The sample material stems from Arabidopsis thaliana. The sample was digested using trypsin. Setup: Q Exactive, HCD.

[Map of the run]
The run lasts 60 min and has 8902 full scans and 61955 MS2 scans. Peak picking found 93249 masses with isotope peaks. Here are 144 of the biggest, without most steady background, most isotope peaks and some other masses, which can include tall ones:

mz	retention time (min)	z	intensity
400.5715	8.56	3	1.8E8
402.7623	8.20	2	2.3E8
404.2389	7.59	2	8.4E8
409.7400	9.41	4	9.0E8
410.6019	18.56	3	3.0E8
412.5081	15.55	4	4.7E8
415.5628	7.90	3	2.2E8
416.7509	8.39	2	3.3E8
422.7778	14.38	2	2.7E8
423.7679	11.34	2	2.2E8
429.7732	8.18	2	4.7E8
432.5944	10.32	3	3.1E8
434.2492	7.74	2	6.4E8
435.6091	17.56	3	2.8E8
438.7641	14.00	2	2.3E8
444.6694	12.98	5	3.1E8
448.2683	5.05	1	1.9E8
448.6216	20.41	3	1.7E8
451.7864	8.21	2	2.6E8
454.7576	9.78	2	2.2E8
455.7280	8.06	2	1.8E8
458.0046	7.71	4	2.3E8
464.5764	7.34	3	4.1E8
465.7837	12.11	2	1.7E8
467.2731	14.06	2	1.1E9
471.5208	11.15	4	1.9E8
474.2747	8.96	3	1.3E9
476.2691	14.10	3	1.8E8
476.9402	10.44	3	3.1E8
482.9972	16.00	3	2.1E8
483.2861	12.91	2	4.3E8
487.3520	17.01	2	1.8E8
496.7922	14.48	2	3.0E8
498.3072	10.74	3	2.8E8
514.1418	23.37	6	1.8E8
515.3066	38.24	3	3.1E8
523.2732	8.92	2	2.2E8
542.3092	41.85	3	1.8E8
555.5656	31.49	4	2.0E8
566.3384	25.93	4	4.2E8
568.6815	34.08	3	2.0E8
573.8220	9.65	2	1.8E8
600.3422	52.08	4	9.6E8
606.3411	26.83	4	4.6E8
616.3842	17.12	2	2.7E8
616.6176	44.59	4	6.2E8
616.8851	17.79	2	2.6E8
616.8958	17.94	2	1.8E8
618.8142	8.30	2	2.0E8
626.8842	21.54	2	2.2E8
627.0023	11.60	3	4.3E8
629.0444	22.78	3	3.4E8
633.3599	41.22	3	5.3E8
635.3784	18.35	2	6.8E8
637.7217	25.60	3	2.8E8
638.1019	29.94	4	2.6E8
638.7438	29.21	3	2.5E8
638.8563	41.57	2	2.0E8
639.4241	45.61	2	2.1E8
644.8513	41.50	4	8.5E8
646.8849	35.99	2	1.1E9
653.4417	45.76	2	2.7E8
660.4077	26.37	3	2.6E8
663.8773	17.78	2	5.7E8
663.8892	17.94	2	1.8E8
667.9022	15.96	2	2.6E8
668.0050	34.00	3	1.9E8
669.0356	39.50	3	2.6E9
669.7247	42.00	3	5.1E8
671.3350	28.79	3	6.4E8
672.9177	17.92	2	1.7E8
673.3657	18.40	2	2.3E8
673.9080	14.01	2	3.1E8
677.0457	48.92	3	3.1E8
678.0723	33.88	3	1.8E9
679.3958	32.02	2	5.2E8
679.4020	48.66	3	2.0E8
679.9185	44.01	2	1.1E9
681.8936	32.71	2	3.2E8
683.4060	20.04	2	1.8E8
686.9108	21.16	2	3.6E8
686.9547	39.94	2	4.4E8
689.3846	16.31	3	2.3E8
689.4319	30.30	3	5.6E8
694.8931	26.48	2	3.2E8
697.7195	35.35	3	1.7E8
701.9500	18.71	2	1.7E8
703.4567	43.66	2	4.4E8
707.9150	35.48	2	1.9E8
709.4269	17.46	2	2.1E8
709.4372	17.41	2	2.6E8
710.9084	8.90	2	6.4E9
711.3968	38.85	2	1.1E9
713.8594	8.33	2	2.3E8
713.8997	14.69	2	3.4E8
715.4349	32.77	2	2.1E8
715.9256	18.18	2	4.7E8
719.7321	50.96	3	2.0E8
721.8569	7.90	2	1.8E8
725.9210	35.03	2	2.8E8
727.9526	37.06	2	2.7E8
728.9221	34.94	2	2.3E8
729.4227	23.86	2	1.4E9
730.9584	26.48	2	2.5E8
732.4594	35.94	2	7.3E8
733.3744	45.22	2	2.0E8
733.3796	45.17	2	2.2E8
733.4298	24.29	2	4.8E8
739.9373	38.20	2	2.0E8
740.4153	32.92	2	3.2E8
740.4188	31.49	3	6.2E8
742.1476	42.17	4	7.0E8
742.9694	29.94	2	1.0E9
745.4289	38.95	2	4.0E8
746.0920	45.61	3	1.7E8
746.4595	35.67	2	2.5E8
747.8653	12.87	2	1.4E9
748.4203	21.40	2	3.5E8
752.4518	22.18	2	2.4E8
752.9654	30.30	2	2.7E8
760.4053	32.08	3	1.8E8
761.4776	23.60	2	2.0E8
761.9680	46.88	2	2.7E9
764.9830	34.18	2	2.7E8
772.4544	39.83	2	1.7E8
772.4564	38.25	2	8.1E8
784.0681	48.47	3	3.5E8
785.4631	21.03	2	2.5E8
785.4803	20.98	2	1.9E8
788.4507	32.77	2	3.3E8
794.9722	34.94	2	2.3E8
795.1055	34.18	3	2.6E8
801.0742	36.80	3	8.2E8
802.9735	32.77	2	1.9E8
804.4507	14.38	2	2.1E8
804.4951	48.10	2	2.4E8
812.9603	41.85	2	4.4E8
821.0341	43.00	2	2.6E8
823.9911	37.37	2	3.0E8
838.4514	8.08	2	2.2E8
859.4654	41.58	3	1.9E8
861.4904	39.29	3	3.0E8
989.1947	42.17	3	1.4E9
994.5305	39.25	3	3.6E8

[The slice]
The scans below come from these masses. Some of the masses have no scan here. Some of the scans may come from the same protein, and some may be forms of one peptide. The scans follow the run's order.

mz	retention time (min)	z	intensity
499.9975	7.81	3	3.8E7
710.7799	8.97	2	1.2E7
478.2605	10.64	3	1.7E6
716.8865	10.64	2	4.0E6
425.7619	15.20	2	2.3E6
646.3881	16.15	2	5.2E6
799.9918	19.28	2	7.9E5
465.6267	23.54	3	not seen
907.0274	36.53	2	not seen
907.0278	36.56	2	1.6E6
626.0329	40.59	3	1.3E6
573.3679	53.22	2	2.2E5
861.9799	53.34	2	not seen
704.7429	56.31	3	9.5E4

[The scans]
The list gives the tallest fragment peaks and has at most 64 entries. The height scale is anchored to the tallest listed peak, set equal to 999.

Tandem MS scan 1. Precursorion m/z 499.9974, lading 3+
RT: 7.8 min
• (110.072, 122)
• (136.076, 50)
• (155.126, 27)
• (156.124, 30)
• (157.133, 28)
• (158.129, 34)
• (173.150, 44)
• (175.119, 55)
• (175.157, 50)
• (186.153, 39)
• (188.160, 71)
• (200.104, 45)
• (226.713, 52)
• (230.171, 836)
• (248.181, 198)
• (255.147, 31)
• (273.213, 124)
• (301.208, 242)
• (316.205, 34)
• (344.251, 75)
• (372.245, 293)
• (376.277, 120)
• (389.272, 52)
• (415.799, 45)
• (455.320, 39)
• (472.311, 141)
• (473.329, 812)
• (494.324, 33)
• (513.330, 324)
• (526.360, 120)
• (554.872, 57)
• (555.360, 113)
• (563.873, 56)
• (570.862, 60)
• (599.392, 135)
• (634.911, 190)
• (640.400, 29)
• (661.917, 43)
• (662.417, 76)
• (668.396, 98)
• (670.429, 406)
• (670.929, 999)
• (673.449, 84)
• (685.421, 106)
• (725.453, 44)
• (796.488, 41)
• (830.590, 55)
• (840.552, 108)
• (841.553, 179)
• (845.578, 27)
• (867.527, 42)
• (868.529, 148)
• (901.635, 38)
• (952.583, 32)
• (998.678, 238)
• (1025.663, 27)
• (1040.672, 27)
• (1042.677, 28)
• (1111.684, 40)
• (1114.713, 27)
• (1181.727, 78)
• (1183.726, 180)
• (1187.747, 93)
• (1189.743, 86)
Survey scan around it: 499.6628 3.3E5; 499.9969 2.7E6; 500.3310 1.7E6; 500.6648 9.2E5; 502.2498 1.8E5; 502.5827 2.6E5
Annotated peaks:
230.171 tag ion
273.213 a1
301.208 b1
344.251 a2
372.245 b2
376.277 y1
415.799 y3++
455.320 y2-H2O
472.311 a3
473.329 y2
494.324 p-NH3+++
513.330 b6++
526.360 internal-PAK(tmt)
555.360 y6-NH3++
563.873 y6++
599.392 y7++
640.400 a5
668.396 b5
830.590 y3
901.635 y4
998.678 y5
1025.663 b6
Sequences that fit:
#1 (tmt)-AAQPAK(tmt)PK(tmt), probability 0.90
Source protein: Probable elongation factor 1-gamma 1 (At1g09640, O04487)

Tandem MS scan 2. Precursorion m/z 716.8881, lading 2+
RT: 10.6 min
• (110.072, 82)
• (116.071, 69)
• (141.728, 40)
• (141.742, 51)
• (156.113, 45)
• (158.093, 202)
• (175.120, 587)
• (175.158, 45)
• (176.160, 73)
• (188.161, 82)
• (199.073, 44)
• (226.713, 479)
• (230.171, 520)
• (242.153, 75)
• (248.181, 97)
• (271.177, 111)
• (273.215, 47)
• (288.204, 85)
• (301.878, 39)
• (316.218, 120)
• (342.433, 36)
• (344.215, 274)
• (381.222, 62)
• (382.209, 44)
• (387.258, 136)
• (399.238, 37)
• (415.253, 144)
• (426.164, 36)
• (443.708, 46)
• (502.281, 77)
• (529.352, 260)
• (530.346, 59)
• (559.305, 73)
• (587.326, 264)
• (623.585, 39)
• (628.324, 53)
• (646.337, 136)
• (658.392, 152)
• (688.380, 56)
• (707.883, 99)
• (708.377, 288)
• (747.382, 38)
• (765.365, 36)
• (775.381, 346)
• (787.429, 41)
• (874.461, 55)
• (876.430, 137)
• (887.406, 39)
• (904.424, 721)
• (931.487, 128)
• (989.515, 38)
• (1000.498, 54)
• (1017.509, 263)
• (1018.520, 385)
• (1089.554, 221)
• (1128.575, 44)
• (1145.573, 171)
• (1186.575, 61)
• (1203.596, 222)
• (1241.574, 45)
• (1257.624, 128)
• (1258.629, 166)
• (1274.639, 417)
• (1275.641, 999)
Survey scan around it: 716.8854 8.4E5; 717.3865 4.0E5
Annotated peaks:
158.093 y1-NH3
175.120 y1
230.171 tag ion
242.153 internal-IQ
271.177 y2-NH3
288.204 y2
316.218 a1
344.215 b1
387.258 a2
399.238 y3-NH3
415.253 b2
502.281 b3
529.352 y4
530.346 y4 13C
559.305 b4
628.324 b5-H2O
646.337 b5
658.392 y5
707.883 p-H2O++
708.377 p-NH3++
747.382 a6
775.381 b6
787.429 y6
874.461 y7
876.430 a7
887.406 b7-NH3
904.424 b7
931.487 y8
989.515 a8
1017.509 b8
1018.520 y9
1089.554 y10
1145.573 b9
Sequences that fit:
#1 (tmt)-NASGSEEIQLR, probability 0.99
Source protein: Bet1-like protein At1g29060 (At1g29060, Q8L9S0)

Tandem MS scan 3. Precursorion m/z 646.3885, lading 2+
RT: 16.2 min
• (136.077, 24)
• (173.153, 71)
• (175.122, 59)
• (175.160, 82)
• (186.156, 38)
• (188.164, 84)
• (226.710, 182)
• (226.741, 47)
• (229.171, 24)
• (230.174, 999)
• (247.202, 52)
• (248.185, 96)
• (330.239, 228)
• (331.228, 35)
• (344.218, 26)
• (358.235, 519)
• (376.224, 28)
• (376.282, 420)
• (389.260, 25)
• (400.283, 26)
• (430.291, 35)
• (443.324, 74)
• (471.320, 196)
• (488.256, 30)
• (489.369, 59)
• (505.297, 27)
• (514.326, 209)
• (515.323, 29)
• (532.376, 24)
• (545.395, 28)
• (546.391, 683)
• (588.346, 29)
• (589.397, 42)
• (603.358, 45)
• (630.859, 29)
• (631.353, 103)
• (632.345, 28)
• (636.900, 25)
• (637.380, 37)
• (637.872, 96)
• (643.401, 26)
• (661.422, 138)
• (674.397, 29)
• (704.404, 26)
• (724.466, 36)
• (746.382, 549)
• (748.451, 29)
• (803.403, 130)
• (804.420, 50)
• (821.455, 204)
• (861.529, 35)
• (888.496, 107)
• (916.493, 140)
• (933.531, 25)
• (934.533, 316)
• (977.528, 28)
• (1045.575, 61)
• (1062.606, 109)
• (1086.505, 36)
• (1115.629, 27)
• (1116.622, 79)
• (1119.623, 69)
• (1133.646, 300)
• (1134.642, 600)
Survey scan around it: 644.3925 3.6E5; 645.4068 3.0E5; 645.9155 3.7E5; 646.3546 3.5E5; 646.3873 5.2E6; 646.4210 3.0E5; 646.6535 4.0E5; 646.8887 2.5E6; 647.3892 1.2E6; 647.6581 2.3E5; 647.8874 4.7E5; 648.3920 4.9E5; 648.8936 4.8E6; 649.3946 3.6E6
Annotated peaks:
230.174 tag ion
330.239 a1
358.235 b1
376.282 y1
443.324 a2
471.320 b2
489.369 y2
546.391 y3
603.358 a3
631.353 b3
637.380 p-H2O++
637.872 p-NH3++
643.401 y4-H2O
661.422 y4
746.382 b4
803.403 b5
804.420 y5-NH3
821.455 y5
888.496 a6
916.493 b6
934.533 y6
Sequences that fit:
#1 (tmt)-QLC(cam)DGLK(tmt), probability 0.99
Source protein: non-specific serine/threonine protein kinase (At5g08160, A0A178UQ32)

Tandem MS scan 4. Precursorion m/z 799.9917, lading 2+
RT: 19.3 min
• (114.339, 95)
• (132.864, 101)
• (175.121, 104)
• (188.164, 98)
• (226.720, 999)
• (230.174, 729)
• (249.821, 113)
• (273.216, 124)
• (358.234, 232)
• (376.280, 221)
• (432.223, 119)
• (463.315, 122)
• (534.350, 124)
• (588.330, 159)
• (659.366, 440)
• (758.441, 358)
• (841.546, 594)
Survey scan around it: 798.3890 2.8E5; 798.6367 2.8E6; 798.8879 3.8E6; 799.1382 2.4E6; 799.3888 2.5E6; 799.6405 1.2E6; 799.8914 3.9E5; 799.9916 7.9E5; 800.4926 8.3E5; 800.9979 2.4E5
Annotated peaks:
230.174 tag ion
358.234 b1
376.280 y1
463.315 y2
534.350 y3
588.330 b3
659.366 b4
758.441 b5
841.546 y6
Sequences that fit:
#1 (tmt)-QTEAVPPIASK(tmt), probability 0.99
Source protein: Probable elongation factor 1-gamma 1 (At1g09640, O04487)

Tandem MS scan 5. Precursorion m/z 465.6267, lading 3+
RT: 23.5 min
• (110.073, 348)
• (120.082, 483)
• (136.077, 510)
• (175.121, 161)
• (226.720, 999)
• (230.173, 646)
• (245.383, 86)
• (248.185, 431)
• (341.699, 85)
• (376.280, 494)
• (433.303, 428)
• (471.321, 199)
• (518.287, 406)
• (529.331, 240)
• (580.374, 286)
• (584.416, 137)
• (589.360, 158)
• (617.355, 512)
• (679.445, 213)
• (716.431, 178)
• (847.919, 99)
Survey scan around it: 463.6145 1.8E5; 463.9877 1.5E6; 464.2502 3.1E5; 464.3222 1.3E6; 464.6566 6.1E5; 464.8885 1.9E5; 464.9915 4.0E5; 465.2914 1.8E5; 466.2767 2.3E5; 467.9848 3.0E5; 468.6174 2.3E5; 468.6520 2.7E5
Annotated peaks:
120.082 immonium F
230.173 tag ion
376.280 y1
433.303 y2
518.287 b3
580.374 y3
589.360 a4
617.355 b4
679.445 y4
716.431 b5
Sequences that fit:
#1 (tmt)-SSNVVVFGK(tmt), probability 0.99
Source protein: CRS2-associated factor 1, chloroplastic (At2g20020, Q9SL79)

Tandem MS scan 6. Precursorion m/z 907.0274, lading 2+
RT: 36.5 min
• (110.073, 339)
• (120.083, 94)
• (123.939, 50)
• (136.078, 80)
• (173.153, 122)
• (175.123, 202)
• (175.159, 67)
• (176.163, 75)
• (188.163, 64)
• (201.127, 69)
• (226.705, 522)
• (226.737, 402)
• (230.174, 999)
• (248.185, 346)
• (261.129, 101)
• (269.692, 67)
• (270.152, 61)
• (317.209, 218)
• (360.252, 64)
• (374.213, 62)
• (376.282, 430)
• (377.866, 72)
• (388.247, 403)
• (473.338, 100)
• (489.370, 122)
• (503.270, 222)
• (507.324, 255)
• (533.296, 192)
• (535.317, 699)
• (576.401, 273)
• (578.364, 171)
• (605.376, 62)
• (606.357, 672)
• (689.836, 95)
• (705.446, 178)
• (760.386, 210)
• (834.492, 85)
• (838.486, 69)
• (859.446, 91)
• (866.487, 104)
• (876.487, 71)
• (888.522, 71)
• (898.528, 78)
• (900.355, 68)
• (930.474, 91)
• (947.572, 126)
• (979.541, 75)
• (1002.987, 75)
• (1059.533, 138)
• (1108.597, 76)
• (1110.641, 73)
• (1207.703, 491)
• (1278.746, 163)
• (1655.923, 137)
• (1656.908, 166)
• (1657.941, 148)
Annotated peaks:
120.083 immonium F
136.078 immonium Y
201.127 internal-SL
230.174 tag ion
261.129 internal-PY
317.209 b1
360.252 a2
374.213 internal-PYL
376.282 y1
388.247 b2
489.370 y2
507.324 a3
535.317 b3
576.401 y3
578.364 a4
606.357 b4
705.446 y4
834.492 y5
838.486 a6
866.487 b6
898.528 p-NH3++
947.572 y6
1108.597 b8
1110.641 y7
1207.703 y8
1278.746 y9
Sequences that fit:
#1 (tmt)-SAFAPYLEESLK(tmt), probability 0.99
Source protein: ARM repeat superfamily protein (IMB4, Q8W498)

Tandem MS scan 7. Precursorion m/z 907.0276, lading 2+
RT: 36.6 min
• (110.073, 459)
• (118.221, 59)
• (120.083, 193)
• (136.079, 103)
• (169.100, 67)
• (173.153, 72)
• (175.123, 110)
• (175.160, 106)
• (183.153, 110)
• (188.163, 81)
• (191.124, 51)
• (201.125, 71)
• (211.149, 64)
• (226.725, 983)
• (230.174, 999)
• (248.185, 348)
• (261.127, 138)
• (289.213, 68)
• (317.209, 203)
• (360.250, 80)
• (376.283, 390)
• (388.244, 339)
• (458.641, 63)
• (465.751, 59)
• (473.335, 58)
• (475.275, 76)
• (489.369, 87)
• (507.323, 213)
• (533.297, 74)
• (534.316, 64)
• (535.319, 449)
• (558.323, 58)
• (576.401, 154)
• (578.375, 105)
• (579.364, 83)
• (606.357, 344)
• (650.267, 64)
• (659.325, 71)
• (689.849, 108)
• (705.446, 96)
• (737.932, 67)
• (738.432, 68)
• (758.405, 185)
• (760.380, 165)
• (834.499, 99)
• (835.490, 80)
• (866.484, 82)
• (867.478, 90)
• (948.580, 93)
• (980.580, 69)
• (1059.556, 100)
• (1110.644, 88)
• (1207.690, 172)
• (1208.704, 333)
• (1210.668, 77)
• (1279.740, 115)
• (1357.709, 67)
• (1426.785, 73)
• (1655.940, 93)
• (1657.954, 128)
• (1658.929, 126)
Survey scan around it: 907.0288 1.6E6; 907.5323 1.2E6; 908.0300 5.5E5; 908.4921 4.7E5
The same precursor as scan 6 and at about the same time. The peaks in common include scan 6's b6, y1, y2, y3, y4, y5, y7 and y8.
Annotated peaks:
120.083 immonium F
136.079 immonium Y
230.174 tag ion
289.213 a1
317.209 b1
360.250 a2
376.283 y1
388.244 b2
489.369 y2
507.323 a3
535.319 b3
576.401 y3
606.357 b4
705.446 y4
834.499 y5
835.490 y5 13C
866.484 b6
867.478 b6 13C
1110.644 y7
1207.690 y8
Sequences that fit:
#1 (tmt)-SAFAPYLEESLK(tmt), probability 0.99
Source protein: ARM repeat superfamily protein (IMB4, Q8W498)

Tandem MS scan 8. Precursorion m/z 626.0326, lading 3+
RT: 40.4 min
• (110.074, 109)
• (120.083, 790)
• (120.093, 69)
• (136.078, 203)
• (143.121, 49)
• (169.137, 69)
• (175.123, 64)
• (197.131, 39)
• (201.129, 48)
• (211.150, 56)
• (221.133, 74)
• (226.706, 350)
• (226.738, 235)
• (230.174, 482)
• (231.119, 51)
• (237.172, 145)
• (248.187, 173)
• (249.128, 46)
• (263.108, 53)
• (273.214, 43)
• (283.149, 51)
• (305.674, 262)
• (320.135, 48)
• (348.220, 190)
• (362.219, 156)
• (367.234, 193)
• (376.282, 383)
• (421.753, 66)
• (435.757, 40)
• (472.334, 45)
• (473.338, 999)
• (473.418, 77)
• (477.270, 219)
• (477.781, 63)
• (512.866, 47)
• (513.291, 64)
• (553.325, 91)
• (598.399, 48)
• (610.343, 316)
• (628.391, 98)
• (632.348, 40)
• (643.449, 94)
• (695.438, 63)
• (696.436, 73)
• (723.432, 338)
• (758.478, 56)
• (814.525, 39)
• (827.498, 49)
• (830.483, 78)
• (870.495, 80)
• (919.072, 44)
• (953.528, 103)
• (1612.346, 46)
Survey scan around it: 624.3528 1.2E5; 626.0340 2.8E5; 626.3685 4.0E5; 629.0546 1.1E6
Annotated peaks:
110.074 immonium H
120.083 immonium F
211.150 internal-LP
221.133 internal-FT-CO
230.174 tag ion
231.119 internal-FT-H2O
237.172 y2++
249.128 internal-FT
263.108 internal-FD
305.674 b3++
320.135 internal-FDG
362.219 b4++
367.234 b1
376.282 y1
435.757 b5++
473.338 y2
477.270 b6-H2O++
553.325 b2
610.343 b3
643.449 y4
695.438 a4
723.432 b4
758.478 y5
870.495 b5
953.528 b6-H2O
Sequences that fit:
#1 (tmt)-HWGIFTFDGLPK(tmt), probability 0.99
Source protein: Glucan endo-1,3-beta-glucosidase 6 (At5g58090, Q93Z08)

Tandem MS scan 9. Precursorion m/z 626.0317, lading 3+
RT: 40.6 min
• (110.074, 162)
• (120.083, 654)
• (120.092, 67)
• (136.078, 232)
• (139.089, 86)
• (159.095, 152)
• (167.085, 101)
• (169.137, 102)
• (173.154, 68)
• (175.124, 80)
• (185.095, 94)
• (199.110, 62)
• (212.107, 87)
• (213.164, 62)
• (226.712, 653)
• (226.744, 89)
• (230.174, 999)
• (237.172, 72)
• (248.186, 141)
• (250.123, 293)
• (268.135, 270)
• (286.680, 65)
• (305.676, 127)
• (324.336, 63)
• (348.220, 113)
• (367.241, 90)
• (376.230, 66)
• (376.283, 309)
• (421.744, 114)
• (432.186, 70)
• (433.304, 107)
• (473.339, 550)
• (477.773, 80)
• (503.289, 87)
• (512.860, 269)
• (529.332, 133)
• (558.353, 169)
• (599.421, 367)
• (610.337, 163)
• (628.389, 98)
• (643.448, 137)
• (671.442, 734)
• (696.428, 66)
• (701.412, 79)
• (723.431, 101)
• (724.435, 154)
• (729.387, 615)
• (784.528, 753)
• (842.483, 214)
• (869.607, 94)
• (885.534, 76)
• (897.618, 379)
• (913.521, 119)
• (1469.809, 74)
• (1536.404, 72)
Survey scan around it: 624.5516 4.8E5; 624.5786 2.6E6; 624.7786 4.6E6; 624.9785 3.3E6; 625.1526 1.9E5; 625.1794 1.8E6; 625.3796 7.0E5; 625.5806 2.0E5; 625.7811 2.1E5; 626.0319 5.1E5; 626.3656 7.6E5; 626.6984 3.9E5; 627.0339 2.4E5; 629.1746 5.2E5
The same precursor as scan 8 and at about the same time. Recurring here: scan 8's b1, b3, b3++, b4, y1, y2, y2++ and y4.
Annotated peaks:
110.074 immonium H
120.083 immonium F
159.095 immonium W
230.174 tag ion
237.172 y2++
305.676 b3++
367.241 b1
376.283 y1
473.339 y2
610.337 b3
643.448 y4
723.431 b4
Sequences that fit:
#1 (tmt)-HWGIFTFDGLPK(tmt), probability 0.99
Source protein: Glucan endo-1,3-beta-glucosidase 6 (At5g58090, Q93Z08)

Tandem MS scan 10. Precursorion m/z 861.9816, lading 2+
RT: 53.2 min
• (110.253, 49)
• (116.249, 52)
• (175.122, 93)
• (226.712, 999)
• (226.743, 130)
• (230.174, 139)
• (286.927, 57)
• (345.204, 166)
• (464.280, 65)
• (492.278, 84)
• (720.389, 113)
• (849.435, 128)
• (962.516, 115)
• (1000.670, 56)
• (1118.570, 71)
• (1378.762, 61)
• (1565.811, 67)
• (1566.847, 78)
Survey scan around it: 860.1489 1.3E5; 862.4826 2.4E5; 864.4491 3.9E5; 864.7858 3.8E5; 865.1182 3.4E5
Annotated peaks:
175.122 y1
230.174 tag ion
345.204 b1
464.280 a2
492.278 b2
720.389 b4
849.435 b5
962.516 b6
1378.762 y11
Sequences that fit:
#1 (tmt)-DFLDELQMTLIR, probability 0.99
Source protein: Bet1-like protein At1g29060 (At1g29060, Q8L9S0) (or a close relative)

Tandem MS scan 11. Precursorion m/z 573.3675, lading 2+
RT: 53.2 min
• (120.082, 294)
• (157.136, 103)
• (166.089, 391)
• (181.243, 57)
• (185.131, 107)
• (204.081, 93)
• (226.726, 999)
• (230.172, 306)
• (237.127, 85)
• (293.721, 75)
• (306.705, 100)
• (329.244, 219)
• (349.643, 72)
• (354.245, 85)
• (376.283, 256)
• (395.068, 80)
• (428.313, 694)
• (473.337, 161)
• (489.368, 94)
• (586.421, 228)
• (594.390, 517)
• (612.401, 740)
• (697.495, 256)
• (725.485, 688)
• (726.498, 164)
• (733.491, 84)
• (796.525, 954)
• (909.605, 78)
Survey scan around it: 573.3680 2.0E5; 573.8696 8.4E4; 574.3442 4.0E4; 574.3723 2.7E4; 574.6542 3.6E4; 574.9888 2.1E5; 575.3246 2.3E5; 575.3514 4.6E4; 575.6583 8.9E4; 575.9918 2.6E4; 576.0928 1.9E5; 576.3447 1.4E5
Annotated peaks:
120.082 immonium F
157.136 internal-IA-CO
166.089 y1
185.131 internal-IA
230.172 tag ion
237.127 y2
329.244 b1
428.313 b2
594.390 b4-H2O
612.401 b4
697.495 a5
725.485 b5
726.498 b5 13C
796.525 b6
909.605 b7
Sequences that fit:
#1 (tmt)-VVPSIAIAF, probability 0.99
Source protein: Mitochondrial adenine nucleotide transporter ADNT1 (ADNT1, O04619)

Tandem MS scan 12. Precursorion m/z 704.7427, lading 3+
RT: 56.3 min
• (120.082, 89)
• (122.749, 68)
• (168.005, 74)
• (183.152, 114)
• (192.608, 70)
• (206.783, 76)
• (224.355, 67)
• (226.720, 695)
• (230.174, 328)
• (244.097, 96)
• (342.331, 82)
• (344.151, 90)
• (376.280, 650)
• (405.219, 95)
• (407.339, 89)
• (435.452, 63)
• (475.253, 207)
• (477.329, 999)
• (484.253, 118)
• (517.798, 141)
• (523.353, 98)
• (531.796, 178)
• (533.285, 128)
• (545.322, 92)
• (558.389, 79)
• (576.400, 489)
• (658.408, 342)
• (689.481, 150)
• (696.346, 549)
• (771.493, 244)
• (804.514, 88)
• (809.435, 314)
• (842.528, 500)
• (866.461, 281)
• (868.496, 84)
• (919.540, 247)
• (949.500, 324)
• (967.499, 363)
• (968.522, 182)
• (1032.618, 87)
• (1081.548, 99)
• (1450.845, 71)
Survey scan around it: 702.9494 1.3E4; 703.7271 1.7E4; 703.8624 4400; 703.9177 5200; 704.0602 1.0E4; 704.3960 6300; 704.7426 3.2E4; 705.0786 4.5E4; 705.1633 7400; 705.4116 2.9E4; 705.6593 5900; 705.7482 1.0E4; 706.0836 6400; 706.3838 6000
Annotated peaks:
230.174 tag ion
344.151 internal-IDD
376.280 y1
477.329 y2
533.285 b3
558.389 y3-H2O
576.400 y3
689.481 y4
696.346 b4
804.514 y5
809.435 b5
866.461 b6
868.496 y14-H2O++
919.540 y6
949.500 b7-H2O
967.499 b7
1032.618 y7
Sequences that fit:
#1 (tmt)-ESSYIGTLIDDLVTK(tmt), probability 0.99
Source protein: tRNA uridine 5-carboxymethylaminomethyl modification enzyme C-terminal subdomain domain-containing protein (AXX17_At2g08580, A0A178VS88)

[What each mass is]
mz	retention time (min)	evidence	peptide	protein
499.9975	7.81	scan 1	(tmt)-AAQPAK(tmt)PK(tmt)	At1g09640
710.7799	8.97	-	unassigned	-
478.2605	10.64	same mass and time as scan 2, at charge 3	(tmt)-NASGSEEIQLR	At1g29060
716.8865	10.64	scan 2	(tmt)-NASGSEEIQLR	At1g29060
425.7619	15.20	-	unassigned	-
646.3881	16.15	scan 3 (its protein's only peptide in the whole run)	(tmt)-QLC(cam)DGLK(tmt)	non-specific serine/threonine protein kinase (A0A178UQ32) (rests on one peptide)
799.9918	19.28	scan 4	(tmt)-QTEAVPPIASK(tmt)	At1g09640
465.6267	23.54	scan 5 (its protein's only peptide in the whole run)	(tmt)-SSNVVVFGK(tmt)	At2g20020 (rests on one peptide)
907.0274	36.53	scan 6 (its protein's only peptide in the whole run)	(tmt)-SAFAPYLEESLK(tmt)	IMB4 (rests on one peptide)
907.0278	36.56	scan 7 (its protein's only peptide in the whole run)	(tmt)-SAFAPYLEESLK(tmt)	IMB4 (rests on one peptide)
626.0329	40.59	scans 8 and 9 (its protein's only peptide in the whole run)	(tmt)-HWGIFTFDGLPK(tmt)	At5g58090 (rests on one peptide)
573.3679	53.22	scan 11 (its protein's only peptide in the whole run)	(tmt)-VVPSIAIAF	ADNT1 (rests on one peptide)
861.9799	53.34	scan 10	(tmt)-DFLDELQMTLIR	At1g29060 (or a close relative)
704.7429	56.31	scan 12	(tmt)-ESSYIGTLIDDLVTK(tmt)	tRNA uridine 5-carboxymethylaminomethyl modification enzyme C-terminal subdomain domain-containing protein (A0A178VS88)

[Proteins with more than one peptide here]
- Scans 1 and 4: 2 peptides of Probable elongation factor 1-gamma 1 (At1g09640, O04487). These scans cover residues 208-218 and 220-227 of its 414 residues.
- Scans 2 and 10: 2 peptides of Bet1-like protein At1g29060 (At1g29060, Q8L9S0). These scans cover residues 28-38 and 76-87 of its 134 residues. 1 of the peptides could also come from a close relative.